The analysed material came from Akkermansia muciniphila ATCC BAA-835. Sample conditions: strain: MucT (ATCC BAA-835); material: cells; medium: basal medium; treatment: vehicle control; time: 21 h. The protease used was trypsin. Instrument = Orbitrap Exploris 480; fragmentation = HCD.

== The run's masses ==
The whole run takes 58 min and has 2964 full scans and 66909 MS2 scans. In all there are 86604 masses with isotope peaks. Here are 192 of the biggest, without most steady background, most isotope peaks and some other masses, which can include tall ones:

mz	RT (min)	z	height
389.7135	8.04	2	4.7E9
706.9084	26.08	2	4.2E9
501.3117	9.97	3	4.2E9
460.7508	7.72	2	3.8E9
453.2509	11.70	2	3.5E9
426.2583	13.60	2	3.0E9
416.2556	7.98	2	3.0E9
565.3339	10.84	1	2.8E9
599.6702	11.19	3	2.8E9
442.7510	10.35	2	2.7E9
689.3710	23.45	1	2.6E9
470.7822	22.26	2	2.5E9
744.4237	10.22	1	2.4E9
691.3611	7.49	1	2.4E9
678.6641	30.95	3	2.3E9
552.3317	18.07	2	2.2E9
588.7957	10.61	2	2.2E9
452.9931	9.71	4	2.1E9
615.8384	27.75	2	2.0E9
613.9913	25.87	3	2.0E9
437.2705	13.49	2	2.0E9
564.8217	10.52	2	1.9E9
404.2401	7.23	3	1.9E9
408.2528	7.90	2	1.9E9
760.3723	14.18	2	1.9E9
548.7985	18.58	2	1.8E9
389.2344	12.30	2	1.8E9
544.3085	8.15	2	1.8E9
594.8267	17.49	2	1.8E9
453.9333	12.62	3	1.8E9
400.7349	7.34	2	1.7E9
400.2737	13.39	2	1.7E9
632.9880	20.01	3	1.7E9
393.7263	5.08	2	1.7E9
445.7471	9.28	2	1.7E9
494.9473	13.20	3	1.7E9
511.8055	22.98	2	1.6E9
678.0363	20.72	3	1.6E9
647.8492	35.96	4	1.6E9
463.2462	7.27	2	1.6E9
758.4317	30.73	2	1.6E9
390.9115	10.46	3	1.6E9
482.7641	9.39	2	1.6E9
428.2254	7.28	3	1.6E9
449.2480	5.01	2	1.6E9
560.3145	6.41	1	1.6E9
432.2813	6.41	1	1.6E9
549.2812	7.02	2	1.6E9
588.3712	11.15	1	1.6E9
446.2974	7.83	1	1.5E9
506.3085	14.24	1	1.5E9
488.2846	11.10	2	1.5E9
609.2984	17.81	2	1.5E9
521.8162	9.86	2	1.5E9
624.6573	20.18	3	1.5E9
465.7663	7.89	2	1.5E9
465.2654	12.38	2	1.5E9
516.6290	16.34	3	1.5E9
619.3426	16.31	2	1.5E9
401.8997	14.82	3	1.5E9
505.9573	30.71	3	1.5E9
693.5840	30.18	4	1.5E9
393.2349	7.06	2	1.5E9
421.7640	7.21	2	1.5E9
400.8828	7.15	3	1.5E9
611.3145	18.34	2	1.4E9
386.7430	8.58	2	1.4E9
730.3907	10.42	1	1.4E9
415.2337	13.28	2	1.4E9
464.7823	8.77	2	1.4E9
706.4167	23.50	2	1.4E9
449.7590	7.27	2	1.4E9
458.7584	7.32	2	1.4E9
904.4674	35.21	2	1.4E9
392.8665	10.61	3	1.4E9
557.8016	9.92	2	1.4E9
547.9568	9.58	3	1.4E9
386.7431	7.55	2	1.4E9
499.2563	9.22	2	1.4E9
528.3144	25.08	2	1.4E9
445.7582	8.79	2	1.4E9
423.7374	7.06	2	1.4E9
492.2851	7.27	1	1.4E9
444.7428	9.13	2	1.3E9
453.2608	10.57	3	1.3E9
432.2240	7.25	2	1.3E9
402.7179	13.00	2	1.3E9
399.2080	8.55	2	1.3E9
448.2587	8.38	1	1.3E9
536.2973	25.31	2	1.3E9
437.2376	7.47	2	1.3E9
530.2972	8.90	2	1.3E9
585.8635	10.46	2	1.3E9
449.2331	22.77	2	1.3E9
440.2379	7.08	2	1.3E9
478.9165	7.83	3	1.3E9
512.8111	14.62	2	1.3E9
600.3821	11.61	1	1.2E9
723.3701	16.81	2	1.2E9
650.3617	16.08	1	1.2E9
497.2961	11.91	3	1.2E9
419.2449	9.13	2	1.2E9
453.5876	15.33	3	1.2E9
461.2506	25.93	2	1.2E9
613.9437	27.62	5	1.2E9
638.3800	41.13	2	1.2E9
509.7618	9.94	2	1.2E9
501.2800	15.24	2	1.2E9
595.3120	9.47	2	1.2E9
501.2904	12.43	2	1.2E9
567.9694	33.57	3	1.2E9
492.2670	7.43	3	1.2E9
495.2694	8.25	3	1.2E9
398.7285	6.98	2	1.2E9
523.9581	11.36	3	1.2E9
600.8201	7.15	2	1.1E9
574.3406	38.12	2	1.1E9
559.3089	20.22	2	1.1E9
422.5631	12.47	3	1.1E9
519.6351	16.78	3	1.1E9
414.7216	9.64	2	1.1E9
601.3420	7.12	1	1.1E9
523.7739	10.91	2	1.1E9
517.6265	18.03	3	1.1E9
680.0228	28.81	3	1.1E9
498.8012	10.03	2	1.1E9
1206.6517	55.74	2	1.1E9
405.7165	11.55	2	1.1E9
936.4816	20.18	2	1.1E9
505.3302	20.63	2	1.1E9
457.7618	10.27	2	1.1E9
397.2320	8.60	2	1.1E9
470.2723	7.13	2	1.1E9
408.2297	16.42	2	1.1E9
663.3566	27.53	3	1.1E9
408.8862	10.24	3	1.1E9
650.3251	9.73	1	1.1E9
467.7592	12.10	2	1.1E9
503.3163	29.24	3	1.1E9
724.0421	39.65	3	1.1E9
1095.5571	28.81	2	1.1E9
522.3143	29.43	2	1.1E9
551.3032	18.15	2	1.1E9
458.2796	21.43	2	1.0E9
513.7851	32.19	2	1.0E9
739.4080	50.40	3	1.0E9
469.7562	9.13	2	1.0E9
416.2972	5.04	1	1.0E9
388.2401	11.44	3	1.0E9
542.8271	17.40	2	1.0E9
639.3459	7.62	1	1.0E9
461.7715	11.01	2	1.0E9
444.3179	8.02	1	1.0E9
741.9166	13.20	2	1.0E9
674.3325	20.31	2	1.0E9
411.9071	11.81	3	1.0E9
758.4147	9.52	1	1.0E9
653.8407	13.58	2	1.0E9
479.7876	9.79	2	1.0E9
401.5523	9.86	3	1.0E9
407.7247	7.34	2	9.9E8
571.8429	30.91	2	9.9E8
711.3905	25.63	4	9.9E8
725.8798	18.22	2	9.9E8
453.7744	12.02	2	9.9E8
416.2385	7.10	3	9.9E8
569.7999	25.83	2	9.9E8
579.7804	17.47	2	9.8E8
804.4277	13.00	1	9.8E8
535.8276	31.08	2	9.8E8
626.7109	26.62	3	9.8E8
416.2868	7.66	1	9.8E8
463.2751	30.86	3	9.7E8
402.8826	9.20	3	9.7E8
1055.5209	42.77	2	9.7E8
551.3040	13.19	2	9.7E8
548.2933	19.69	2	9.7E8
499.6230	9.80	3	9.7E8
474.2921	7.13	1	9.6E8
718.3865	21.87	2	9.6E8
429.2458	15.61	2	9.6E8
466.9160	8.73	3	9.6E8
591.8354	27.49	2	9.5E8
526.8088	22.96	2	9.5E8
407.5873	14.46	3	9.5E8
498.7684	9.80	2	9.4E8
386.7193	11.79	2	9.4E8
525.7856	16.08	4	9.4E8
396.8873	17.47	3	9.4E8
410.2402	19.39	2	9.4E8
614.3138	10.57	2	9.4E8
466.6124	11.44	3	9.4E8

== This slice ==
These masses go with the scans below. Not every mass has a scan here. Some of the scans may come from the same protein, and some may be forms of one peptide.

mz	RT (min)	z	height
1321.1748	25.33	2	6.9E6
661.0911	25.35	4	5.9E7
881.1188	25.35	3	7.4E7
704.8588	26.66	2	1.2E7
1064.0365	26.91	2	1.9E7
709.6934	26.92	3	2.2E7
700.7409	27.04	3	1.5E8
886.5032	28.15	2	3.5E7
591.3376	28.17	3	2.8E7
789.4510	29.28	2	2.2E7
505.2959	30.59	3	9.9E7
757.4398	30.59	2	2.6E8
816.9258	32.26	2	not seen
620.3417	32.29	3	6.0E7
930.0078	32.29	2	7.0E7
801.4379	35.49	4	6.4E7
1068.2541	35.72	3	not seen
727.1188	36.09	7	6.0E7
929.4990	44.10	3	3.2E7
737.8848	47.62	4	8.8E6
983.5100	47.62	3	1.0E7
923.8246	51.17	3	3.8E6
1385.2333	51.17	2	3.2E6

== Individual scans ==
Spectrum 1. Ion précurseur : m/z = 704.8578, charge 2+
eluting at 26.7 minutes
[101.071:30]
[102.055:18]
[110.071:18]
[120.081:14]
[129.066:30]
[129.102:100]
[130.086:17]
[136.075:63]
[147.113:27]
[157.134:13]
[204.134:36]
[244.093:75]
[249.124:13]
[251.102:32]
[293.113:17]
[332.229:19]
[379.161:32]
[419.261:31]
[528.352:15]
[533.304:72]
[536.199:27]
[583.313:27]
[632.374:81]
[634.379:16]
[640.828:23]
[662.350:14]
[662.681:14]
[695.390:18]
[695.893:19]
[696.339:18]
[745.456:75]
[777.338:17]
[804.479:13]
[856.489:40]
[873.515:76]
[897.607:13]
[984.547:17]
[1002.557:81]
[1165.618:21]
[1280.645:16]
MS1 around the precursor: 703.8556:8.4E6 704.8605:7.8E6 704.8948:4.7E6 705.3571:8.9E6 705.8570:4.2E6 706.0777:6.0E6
Matches:
- GADYEQLVNSKGK | 0.99
Protein: Beta-hexosaminidase Amuc_2136 (Amuc_2136, B2UPR7)
Annotation: y1 at 147.113, y2 at 204.134, y3 at 332.229, y4 at 419.261, y5 at 533.304, y6 at 632.374, y7 at 745.456, y8 at 873.515, y9 at 1002.557, y10 at 1165.618, y10^2 at 583.313, y11 at 1280.645, y11^2 at 640.828, b2 at 129.066, b3 at 244.093, b5 at 536.199, b7 at 777.338, y1-H2O at 129.102, y1-NH3 at 130.086, y8-NH3 at 856.489, y9-H2O at 984.547, a2 at 101.071, parent-NH3^2 at 696.339, internal YE at 293.113, imm. E at 102.055, imm. Y at 136.075

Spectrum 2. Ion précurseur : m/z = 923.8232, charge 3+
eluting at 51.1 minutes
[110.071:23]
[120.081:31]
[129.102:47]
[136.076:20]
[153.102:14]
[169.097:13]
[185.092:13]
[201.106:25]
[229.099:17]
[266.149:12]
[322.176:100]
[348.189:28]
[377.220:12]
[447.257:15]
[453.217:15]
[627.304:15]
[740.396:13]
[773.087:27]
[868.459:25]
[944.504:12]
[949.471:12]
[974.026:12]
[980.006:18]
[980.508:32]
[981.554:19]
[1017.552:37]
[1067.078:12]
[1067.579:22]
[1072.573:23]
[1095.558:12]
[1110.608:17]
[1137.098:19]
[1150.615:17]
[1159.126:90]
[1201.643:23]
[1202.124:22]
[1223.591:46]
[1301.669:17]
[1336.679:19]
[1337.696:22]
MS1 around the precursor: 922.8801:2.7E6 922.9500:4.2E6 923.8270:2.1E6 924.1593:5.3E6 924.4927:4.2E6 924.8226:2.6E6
Matches:
- [-17.0265]-QLPMPSVSGAQIKLLGADYEQLVNSK | 0.90
Protein: Beta-hexosaminidase Amuc_2136 (Amuc_2136, B2UPR7)
Annotation: y3 at 348.189, y4 at 447.257, y8 at 980.508, y11 at 1223.591, y12 at 1336.679, y18^2 at 974.026, y19^2 at 1017.552, y20^2 at 1067.078, y21^2 at 1110.608, y22^2 at 1159.126, b3 at 322.176, b4 at 453.217, y1-H2O at 129.102, y22-NH3^2 at 1150.615, internal PS at 185.092, internal PM-CO at 201.106, internal PM at 229.099, imm. Y at 136.076, y20^2 iso1 at 1067.579

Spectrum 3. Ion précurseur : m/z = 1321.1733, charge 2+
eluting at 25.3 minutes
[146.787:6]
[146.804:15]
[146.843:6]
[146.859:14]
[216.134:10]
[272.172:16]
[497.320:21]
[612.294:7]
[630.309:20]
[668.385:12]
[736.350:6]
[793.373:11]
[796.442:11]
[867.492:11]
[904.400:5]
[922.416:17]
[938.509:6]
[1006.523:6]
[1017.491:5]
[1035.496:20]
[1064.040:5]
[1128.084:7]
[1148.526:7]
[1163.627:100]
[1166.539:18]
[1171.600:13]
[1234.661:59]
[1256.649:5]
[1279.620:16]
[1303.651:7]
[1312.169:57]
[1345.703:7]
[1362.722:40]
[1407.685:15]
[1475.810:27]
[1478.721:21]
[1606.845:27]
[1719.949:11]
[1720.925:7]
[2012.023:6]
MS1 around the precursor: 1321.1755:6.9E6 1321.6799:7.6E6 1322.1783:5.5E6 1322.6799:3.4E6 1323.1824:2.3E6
Matches:
- EAVSKDYEIMLQAPQAAQGNPKPR | 0.99
Protein: Beta-hexosaminidase Amuc_2136 (Amuc_2136, B2UPR7)
Annotation: y2 at 272.172, y4 at 497.320, y6 at 668.385, y7 at 796.442, y9 at 938.509, y11 at 1163.627, y12 at 1234.661, y13 at 1362.722, y14 at 1475.810, y15 at 1606.845, y18 at 2012.023, y18^2 at 1006.523, y19^2 at 1064.040, y20^2 at 1128.084, y21^2 at 1171.600, y23^2 at 1256.649, b6 at 630.309, b7 at 793.373, b8 at 922.416, b9 at 1035.496, b10 at 1166.539, b11 at 1279.620, b12 at 1407.685, b13 at 1478.721, y13-NH3 at 1345.703, b6-H2O at 612.294, b8-H2O at 904.400, b9-H2O at 1017.491, b10-H2O at 1148.526, parent-H2O^2 at 1312.169, internal SK at 216.134

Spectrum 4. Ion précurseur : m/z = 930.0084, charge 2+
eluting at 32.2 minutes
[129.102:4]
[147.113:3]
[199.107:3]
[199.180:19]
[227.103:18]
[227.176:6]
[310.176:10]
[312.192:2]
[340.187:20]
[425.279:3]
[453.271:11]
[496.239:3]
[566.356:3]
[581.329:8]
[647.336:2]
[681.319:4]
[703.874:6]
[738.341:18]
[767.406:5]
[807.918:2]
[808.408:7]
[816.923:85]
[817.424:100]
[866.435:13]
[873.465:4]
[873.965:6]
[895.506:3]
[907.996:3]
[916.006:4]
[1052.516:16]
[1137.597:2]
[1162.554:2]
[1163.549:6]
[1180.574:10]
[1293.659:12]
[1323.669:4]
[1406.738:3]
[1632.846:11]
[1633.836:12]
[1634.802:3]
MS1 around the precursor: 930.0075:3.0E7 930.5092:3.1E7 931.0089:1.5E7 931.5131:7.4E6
Matches:
- IIPEILQWKGGQGEYK | 0.99
Protein: Beta-hexosaminidase Amuc_2136 (Amuc_2136, B2UPR7)
Annotation: y1 at 147.113, y2 at 310.176, y4 at 496.239, y6 at 681.319, y7 at 738.341, y8 at 866.435, y9 at 1052.516, y10 at 1180.574, y11 at 1293.659, y11^2 at 647.336, y12 at 1406.738, y12^2 at 703.874, y14 at 1632.846, y14^2 at 816.923, y15^2 at 873.465, b2 at 227.176, b4 at 453.271, b5 at 566.356, y1-H2O at 129.102, y10-H2O at 1162.554, y10-NH3 at 1163.549, y14-H2O^2 at 807.918, y14-NH3^2 at 808.408, a2 at 199.180, a4 at 425.279, internal PE-CO at 199.107, internal PE at 227.103, internal IPE at 340.187, internal PEILQ at 581.329, internal PEILQW at 767.406, y14^2 iso1 at 817.424, y15^2 iso1 at 873.965, y14 iso1 at 1633.836

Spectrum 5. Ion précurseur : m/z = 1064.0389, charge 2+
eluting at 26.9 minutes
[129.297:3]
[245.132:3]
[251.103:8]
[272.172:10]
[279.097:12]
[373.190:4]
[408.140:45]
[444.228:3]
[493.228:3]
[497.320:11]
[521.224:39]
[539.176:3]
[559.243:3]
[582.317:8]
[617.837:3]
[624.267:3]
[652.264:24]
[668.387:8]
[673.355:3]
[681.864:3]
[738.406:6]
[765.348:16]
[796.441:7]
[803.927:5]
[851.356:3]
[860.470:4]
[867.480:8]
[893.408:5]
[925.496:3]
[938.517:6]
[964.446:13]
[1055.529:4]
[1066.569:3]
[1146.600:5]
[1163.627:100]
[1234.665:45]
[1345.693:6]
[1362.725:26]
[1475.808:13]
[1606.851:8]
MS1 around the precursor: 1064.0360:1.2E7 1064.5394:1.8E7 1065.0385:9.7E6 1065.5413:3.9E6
Against scan 3, the neutral mass is about 514.27 Da lighter. Recurring here: scan 3's y6, y7, y9, y11, y12, y13, y14 and y15. Moved by the same mass: scan 3's b7 to 279.097 (b2 here), b8 to 408.140 (b3 here), b9 to 521.224 (b4 here), b10 to 652.264 (b5 here), b11 to 765.348 (b6 here).
Matches:
- DYEIMLQAPQAAQGNPKPR | 0.99
Protein: Beta-hexosaminidase Amuc_2136 (Amuc_2136, B2UPR7)
Annotation: y2 at 272.172, y4 at 497.320, y6 at 668.387, y7 at 796.441, y8 at 867.480, y9 at 938.517, y10 at 1066.569, y11 at 1163.627, y11^2 at 582.317, y12 at 1234.665, y12^2 at 617.837, y13 at 1362.725, y13^2 at 681.864, y14 at 1475.808, y14^2 at 738.406, y15 at 1606.851, y15^2 at 803.927, y16^2 at 860.470, b2 at 279.097, b3 at 408.140, b4 at 521.224, b5 at 652.264, b6 at 765.348, b7 at 893.408, b8 at 964.446, y11-NH3 at 1146.600, y13-NH3 at 1345.693, y13-NH3^2 at 673.355, a2 at 251.103, a4 at 493.228, a5 at 624.267, parent-NH3^2 at 1055.529, internal IM at 245.132, internal MLQ at 373.190, internal MLQA at 444.228

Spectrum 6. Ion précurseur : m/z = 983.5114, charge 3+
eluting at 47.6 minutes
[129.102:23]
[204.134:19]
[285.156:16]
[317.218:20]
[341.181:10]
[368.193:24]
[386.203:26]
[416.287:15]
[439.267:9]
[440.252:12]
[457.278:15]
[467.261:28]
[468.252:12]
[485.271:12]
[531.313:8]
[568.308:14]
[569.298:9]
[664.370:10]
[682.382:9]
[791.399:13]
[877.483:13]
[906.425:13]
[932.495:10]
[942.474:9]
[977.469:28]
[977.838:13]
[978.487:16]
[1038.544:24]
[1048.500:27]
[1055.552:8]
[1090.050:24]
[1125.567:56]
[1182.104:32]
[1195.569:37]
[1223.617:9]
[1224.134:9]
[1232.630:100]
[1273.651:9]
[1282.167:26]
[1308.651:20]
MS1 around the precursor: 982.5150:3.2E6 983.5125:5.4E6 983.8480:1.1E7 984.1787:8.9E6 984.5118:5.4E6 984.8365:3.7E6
Matches:
- LGNTVTIACPDKELGKLFAADMEDVLGK | 0.99
Protein: Beta-hexosaminidase Amuc_2136 (Amuc_2136, B2UPR7)
Annotation: y2 at 204.134, y3 at 317.218, y4 at 416.287, y5 at 531.313, y7 at 791.399, y8 at 906.425, y9 at 977.469, y10 at 1048.500, y11 at 1195.569, y12 at 1308.651, y17^2 at 932.495, y19^2 at 1038.544, y20^2 at 1090.050, y21^2 at 1125.567, y22^2 at 1182.104, y23^2 at 1232.630, y24^2 at 1282.167, b3 at 285.156, b4 at 386.203, b5 at 485.271, b17^2 at 877.483, y1-H2O at 129.102, y23-H2O^2 at 1223.617, y24-NH3^2 at 1273.651, b4-H2O at 368.193, b5-H2O at 467.261, b5-NH3 at 468.252, b6-H2O at 568.308, b6-NH3 at 569.298, b7-NH3 at 682.382, a5 at 457.278, parent-NH3^3 at 977.838, internal PDK at 341.181

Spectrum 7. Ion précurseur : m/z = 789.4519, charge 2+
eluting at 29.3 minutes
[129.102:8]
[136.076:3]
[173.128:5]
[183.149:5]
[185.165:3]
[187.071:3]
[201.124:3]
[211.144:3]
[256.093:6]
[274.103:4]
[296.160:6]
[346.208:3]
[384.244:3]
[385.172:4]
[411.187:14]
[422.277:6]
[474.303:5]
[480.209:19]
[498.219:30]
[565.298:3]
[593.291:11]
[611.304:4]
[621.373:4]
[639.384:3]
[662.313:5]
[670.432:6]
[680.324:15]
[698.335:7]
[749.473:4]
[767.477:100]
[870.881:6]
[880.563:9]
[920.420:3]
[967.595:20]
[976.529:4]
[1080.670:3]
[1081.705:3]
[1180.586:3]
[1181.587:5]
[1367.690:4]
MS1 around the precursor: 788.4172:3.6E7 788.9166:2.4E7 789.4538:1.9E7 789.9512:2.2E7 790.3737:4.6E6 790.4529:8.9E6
Matches:
- [-17.0265]-QIADSLSIPPVKAGAK | 0.99
Protein: Beta-hexosaminidase Amuc_2136 (Amuc_2136, B2UPR7)
Annotation: y4 at 346.208, y5 at 474.303, y8 at 767.477, y8^2 at 384.244, y9 at 880.563, y10 at 967.595, y11 at 1080.670, b3 at 296.160, b4 at 411.187, b5 at 498.219, b6 at 611.304, b7 at 698.335, y1-H2O at 129.102, y2-NH3 at 201.124, b5-H2O at 480.209, b6-H2O at 593.291, b7-H2O at 680.324, internal IP-CO at 183.149, internal AD at 187.071, internal IP at 211.144, internal ADS-H2O at 256.093, internal ADS at 274.103, internal PPVK at 422.277

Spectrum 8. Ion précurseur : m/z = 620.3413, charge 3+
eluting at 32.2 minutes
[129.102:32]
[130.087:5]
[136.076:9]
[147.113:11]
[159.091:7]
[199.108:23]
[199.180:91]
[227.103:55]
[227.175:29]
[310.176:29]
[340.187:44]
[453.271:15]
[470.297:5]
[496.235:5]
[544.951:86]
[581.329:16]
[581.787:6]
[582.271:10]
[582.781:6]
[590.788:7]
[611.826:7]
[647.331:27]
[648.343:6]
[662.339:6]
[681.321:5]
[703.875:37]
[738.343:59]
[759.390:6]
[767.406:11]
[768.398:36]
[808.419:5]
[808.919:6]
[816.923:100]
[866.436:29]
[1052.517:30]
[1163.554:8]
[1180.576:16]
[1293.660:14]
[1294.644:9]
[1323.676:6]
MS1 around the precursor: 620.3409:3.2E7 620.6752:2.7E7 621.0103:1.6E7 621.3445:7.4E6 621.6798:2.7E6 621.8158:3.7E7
Same neutral mass as scan 4, in a different charge state and at about the same time. Shared peaks include that scan's y7, y8, y9, y10, y11, y11^2, y12^2 and y14^2.
Matches:
- IIPEILQWKGGQGEYK | 0.99
Protein: Beta-hexosaminidase Amuc_2136 (Amuc_2136, B2UPR7)
Annotation: y1 at 147.113, y2 at 310.176, y4 at 496.235, y6 at 681.321, y7 at 738.343, y8 at 866.436, y9 at 1052.517, y10 at 1180.576, y10^2 at 590.788, y11 at 1293.660, y11^2 at 647.331, y12^2 at 703.875, y13^2 at 768.398, y14^2 at 816.923, y14^3 at 544.951, b2 at 227.175, b4 at 453.271, y1-H2O at 129.102, y1-NH3 at 130.087, y10-NH3 at 1163.554, y10-H2O^2 at 581.787, y10-NH3^2 at 582.271, y13-H2O^2 at 759.390, a2 at 199.180, internal PE-CO at 199.108, internal PE at 227.103, internal IPE at 340.187, internal PEILQ at 581.329, internal PEILQW at 767.406, imm. Y at 136.076, imm. W at 159.091

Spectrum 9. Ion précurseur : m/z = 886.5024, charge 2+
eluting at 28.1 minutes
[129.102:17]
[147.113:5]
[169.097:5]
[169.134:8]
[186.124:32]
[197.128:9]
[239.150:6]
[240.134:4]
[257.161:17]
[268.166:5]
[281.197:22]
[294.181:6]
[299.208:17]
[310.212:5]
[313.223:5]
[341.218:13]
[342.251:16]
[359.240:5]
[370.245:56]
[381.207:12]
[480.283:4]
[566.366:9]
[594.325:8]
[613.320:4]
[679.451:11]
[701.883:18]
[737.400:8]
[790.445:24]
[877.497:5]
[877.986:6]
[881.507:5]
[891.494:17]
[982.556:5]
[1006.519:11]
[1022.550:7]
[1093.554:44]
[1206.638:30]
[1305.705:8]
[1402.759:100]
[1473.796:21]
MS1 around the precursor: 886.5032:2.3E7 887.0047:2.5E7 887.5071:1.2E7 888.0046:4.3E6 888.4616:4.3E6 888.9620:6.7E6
Matches:
- GKIAPVISDTPVNVSFK | 0.99
Protein: Beta-hexosaminidase Amuc_2136 (Amuc_2136, B2UPR7)
Annotation: y1 at 147.113, y2 at 294.181, y4 at 480.283, y5 at 594.325, y7 at 790.445, y8 at 891.494, y9 at 1006.519, y10 at 1093.554, y11 at 1206.638, y12 at 1305.705, y13 at 1402.759, y13^2 at 701.883, y14 at 1473.796, y14^2 at 737.400, b2 at 186.124, b3 at 299.208, b4 at 370.245, b6 at 566.366, b7 at 679.451, b9 at 881.507, b10 at 982.556, y1-H2O at 129.102, b2-NH3 at 169.097, b3-H2O at 281.197, a4 at 342.251, parent-H2O^2 at 877.497, parent-NH3^2 at 877.986, internal PV-CO at 169.134, internal PV at 197.128, internal APV at 268.166, internal PVI at 310.212, internal KIA at 313.223, internal PVISDT at 613.320

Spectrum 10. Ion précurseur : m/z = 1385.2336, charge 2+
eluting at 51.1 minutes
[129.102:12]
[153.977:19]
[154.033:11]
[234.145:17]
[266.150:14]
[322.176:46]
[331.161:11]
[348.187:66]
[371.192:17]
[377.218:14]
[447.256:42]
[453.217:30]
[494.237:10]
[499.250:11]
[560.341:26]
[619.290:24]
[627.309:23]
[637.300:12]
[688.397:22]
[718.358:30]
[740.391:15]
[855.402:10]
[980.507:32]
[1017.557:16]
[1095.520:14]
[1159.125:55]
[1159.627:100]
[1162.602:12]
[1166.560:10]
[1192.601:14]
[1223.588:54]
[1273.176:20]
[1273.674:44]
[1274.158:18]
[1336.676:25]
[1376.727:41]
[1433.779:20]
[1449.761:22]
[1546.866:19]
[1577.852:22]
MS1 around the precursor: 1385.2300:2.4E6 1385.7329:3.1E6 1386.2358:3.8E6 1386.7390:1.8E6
The same neutral mass as scan 2, at another charge and at about the same time. Shared peaks include scan 2's b4, y3, y4, y8, y11, y12, y19^2 and y22^2.
Matches:
- [-17.0265]-QLPMPSVSGAQIKLLGADYEQLVNSK | 0.99
Protein: Beta-hexosaminidase Amuc_2136 (Amuc_2136, B2UPR7)
Annotation: y2 at 234.145, y3 at 348.187, y4 at 447.256, y5 at 560.341, y6 at 688.397, y8 at 980.507, y9 at 1095.520, y10 at 1166.560, y11 at 1223.588, y12 at 1336.676, y13 at 1449.761, y14 at 1577.852, y19^2 at 1017.557, y22^2 at 1159.125, y24^2 at 1273.176, b3 at 322.176, b4 at 453.217, b6 at 637.300, b12 at 1192.601, b14 at 1433.779, b15 at 1546.866, y1-H2O at 129.102, y3-NH3 at 331.161, b6-H2O at 619.290, b7-H2O at 718.358, parent-NH3^2 at 1376.727, internal EQL at 371.192, internal PSVSGA at 499.250, y22^2 iso1 at 1159.627, y24^2 iso1 at 1273.674

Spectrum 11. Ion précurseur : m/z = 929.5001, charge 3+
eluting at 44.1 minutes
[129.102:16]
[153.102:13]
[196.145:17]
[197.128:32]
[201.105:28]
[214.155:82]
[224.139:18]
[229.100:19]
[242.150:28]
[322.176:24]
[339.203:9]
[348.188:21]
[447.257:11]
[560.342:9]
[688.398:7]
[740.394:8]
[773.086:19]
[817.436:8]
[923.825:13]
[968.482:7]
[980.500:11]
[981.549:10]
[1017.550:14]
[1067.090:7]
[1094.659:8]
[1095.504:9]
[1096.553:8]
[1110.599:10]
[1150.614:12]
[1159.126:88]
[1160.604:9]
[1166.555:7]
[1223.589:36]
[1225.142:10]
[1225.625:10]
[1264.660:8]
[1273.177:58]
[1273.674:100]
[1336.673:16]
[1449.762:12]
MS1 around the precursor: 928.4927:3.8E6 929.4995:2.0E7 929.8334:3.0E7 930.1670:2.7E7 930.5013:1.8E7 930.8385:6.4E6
Compared with scan 10, the neutral mass is about 17.03 Da heavier. The peaks in common include that scan's y8, y10, y11, y12, y13, y19^2, y22^2 and y24^2. Shifted by that mass: scan 10's b3 to 339.203.
Matches:
- QLPMPSVSGAQIKLLGADYEQLVNSK | 0.99
Protein: Beta-hexosaminidase Amuc_2136 (Amuc_2136, B2UPR7)
Annotation: y3 at 348.188, y4 at 447.257, y5 at 560.342, y6 at 688.398, y7 at 817.436, y8 at 980.500, y10 at 1166.555, y11 at 1223.589, y12 at 1336.673, y13 at 1449.762, y19^2 at 1017.550, y20^2 at 1067.090, y21^2 at 1110.599, y22^2 at 1159.126, y24^2 at 1273.177, b2 at 242.150, b3 at 339.203, b10 at 968.482, b11 at 1096.553, y1-H2O at 129.102, y22-NH3^2 at 1150.614, y24-NH3^2 at 1264.660, b2-H2O at 224.139, b3-NH3 at 322.176, a2 at 214.155, parent-NH3^3 at 923.825, internal PM-CO at 201.105, internal PM at 229.100, y24^2 iso1 at 1273.674

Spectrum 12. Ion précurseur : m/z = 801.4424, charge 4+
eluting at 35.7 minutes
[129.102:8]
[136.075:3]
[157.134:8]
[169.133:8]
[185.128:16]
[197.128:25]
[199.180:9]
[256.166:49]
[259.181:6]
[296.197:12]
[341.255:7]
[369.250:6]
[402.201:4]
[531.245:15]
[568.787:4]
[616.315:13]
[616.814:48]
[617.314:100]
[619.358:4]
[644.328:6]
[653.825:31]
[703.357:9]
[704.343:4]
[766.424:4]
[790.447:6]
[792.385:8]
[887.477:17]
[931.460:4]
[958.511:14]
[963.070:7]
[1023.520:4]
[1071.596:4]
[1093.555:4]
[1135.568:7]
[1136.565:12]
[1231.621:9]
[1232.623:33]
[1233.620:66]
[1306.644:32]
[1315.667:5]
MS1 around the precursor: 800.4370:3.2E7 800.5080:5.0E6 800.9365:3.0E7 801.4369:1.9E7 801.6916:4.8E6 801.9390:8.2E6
Matches:
- LLGADYEQLVNSKGKIAPVISDTPVNVSFK | 0.60
Protein: Beta-hexosaminidase Amuc_2136 (Amuc_2136, B2UPR7), if the peptide is right
Annotation: y7 at 790.447, y10 at 1093.555, y1-H2O at 129.102, a2 at 199.180, imm. Y at 136.075

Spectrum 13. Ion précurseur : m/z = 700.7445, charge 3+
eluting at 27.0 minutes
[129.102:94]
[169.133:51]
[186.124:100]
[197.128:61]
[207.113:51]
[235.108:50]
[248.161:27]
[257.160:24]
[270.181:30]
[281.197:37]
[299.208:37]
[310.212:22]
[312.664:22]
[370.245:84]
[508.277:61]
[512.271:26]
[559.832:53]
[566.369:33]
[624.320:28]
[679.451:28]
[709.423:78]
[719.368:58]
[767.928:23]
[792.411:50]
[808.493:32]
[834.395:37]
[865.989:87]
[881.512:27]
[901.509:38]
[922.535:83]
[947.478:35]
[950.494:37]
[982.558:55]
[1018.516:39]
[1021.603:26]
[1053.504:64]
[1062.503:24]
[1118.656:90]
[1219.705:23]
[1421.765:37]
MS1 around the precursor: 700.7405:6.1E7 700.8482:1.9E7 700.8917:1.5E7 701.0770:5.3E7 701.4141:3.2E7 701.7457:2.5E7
Compared with scan 9, the neutral mass is about 328.22 Da heavier. Recurring here: that scan's b2, b3, b4, b6, b7, b9 and b10. Moved by the same mass: scan 9's y4 to 808.493 (y7 here), y5 to 922.535 (y8 here), y7 to 1118.656 (y10 here), y8 to 1219.705 (y11 here), y10 to 1421.765 (y13 here).
Matches:
- GKIAPVISDTPVNVSFKVTK | 0.99
Protein: Beta-hexosaminidase Amuc_2136 (Amuc_2136, B2UPR7)
Annotation: y2 at 248.161, y6 at 709.423, y7 at 808.493, y8 at 922.535, y9 at 1021.603, y10 at 1118.656, y10^2 at 559.832, y11 at 1219.705, y13 at 1421.765, y14^2 at 767.928, y16^2 at 865.989, y17^2 at 901.509, b2 at 186.124, b3 at 299.208, b4 at 370.245, b6 at 566.369, b7 at 679.451, b9 at 881.512, b10 at 982.558, y1-H2O at 129.102, b3-H2O at 281.197, internal PV-CO at 169.133, internal PV at 197.128, internal SF-CO at 207.113, internal SF at 235.108, internal PVI at 310.212, internal PVISD at 512.271

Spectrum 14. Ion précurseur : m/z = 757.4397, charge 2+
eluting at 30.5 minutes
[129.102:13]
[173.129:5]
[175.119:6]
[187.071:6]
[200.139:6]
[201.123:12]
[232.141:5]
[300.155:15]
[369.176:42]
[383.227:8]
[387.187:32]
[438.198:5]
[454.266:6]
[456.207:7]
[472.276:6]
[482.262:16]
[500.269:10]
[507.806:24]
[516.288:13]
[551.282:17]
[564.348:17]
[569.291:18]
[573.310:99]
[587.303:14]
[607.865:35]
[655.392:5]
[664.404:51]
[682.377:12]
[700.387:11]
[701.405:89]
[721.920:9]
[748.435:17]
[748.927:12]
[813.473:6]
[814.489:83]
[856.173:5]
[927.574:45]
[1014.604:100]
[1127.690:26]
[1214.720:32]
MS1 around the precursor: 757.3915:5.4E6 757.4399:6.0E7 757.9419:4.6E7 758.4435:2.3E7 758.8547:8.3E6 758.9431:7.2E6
Matches:
- ADISLSLLKGGNLGR | 0.99
Protein: Beta-hexosaminidase Amuc_2136 (Amuc_2136, B2UPR7)
Annotation: y1 at 175.119, y2 at 232.141, y5 at 516.288, y6 at 573.310, y7 at 701.405, y8 at 814.489, y9 at 927.574, y10 at 1014.604, y10^2 at 507.806, y11 at 1127.690, y11^2 at 564.348, y12 at 1214.720, y12^2 at 607.865, y13^2 at 664.404, y14^2 at 721.920, b2 at 187.071, b3 at 300.155, b4 at 387.187, b5 at 500.269, b6 at 587.303, b7 at 700.387, b8 at 813.473, b4-H2O at 369.176, b5-H2O at 482.262, b6-H2O at 569.291, b7-H2O at 682.377, a5 at 472.276, parent-H2O^2 at 748.435, parent-NH3^2 at 748.927, internal IS-CO at 173.129, internal IS at 201.123

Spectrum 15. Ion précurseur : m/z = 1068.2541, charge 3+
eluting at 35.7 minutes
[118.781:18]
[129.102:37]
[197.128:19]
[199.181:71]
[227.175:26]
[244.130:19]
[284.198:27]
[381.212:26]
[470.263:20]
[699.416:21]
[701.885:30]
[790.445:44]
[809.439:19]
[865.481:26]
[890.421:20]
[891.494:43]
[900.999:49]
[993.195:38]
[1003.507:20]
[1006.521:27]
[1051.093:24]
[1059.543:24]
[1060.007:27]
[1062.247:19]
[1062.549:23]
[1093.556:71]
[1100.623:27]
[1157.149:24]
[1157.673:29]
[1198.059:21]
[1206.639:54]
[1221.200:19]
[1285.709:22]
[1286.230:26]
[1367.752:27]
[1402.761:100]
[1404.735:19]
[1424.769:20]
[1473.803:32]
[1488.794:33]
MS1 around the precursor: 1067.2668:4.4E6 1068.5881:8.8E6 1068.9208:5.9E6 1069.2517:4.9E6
Compared with scan 9, the neutral mass is about 1430.75 Da heavier. Shared peaks include that scan's y7, y8, y9, y10, y11, y13, y13^2 and y14.
Matches:
- LLGADYEQLVNSKGKIAPVISDTPVNVSFK | 0.99
Protein: Beta-hexosaminidase Amuc_2136 (Amuc_2136, B2UPR7)
Annotation: y3 at 381.212, y7 at 790.445, y8 at 891.494, y9 at 1006.521, y10 at 1093.556, y11 at 1206.639, y13 at 1402.761, y13^2 at 701.885, y14 at 1473.803, y20^2 at 1051.093, y21^2 at 1100.623, y22^2 at 1157.149, y23^2 at 1221.200, y24^2 at 1285.709, y26^2 at 1424.769, b2 at 227.175, b3 at 284.198, b5 at 470.263, b8 at 890.421, b9 at 1003.507, b14 at 1488.794, b16^2 at 865.481, b17^2 at 900.999, y1-H2O at 129.102, a2 at 199.181, parent-H2O^3 at 1062.247, internal PV at 197.128

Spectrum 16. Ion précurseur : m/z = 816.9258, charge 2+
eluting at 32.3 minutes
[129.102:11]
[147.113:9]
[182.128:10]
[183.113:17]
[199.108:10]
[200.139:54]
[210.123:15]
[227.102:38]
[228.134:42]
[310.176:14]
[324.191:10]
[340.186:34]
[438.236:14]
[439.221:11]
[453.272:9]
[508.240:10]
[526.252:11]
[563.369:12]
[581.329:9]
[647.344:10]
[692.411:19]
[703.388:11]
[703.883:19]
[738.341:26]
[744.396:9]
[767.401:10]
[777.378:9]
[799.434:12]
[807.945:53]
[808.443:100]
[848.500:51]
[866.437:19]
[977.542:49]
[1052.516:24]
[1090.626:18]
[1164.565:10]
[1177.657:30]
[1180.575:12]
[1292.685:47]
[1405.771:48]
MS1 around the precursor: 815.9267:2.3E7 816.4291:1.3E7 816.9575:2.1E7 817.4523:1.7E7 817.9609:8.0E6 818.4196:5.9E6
Compared with scan 8, this peptide measures about 226.17 Da lighter. Recurring here: scan 8's y1, y2, y7, y8, y9 and y10. Moved by the same mass: that scan's b4 to 227.102 (b2 here).
Matches:
- PEILQWKGGQGEYK | 0.99
Protein: Beta-hexosaminidase Amuc_2136 (Amuc_2136, B2UPR7)
Annotation: y1 at 147.113, y2 at 310.176, y3 at 439.221, y7 at 738.341, y8 at 866.437, y9 at 1052.516, y10 at 1180.575, b2 at 227.102, b3 at 340.186, b4 at 453.272, b5 at 581.329, b6 at 767.401, y1-H2O at 129.102, a2 at 199.108

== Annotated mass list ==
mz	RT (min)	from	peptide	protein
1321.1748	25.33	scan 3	EAVSKDYEIMLQAPQAAQGNPKPR	Amuc_2136
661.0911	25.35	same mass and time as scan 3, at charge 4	EAVSKDYEIMLQAPQAAQGNPKPR	Amuc_2136
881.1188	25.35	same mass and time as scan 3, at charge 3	EAVSKDYEIMLQAPQAAQGNPKPR	Amuc_2136
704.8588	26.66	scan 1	GADYEQLVNSKGK	Amuc_2136
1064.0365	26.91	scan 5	DYEIMLQAPQAAQGNPKPR	Amuc_2136
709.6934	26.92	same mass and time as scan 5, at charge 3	DYEIMLQAPQAAQGNPKPR	Amuc_2136
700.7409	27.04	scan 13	GKIAPVISDTPVNVSFKVTK	Amuc_2136
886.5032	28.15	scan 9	GKIAPVISDTPVNVSFK	Amuc_2136
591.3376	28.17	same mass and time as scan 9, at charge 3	GKIAPVISDTPVNVSFK	Amuc_2136
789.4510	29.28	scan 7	[-17.0265]-QIADSLSIPPVKAGAK	Amuc_2136
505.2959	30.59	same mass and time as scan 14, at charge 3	ADISLSLLKGGNLGR	Amuc_2136
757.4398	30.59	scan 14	ADISLSLLKGGNLGR	Amuc_2136
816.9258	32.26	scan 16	PEILQWKGGQGEYK	Amuc_2136
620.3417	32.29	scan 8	IIPEILQWKGGQGEYK	Amuc_2136
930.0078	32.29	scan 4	IIPEILQWKGGQGEYK	Amuc_2136
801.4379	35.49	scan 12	LLGADYEQLVNSKGKIAPVISDTPVNVSFK (uncertain)	Amuc_2136, if the peptide is right
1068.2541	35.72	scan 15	LLGADYEQLVNSKGKIAPVISDTPVNVSFK	Amuc_2136
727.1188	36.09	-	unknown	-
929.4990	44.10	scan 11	QLPMPSVSGAQIKLLGADYEQLVNSK	Amuc_2136
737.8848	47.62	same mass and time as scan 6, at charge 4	LGNTVTIACPDKELGKLFAADMEDVLGK	Amuc_2136
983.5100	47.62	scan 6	LGNTVTIACPDKELGKLFAADMEDVLGK	Amuc_2136
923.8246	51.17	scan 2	[-17.0265]-QLPMPSVSGAQIKLLGADYEQLVNSK	Amuc_2136
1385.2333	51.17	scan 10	[-17.0265]-QLPMPSVSGAQIKLLGADYEQLVNSK	Amuc_2136

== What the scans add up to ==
- Scans 1, 2, 3, 4, 5, 6, 7, 8, 9, 10, 11, 13, 14, 15 and 16: 12 peptides of Beta-hexosaminidase Amuc_2136 (Amuc_2136, B2UPR7). These scans cover residues 24-85, 89-156 and 167-181 of its 756 residues. Scan 12 may belong here too.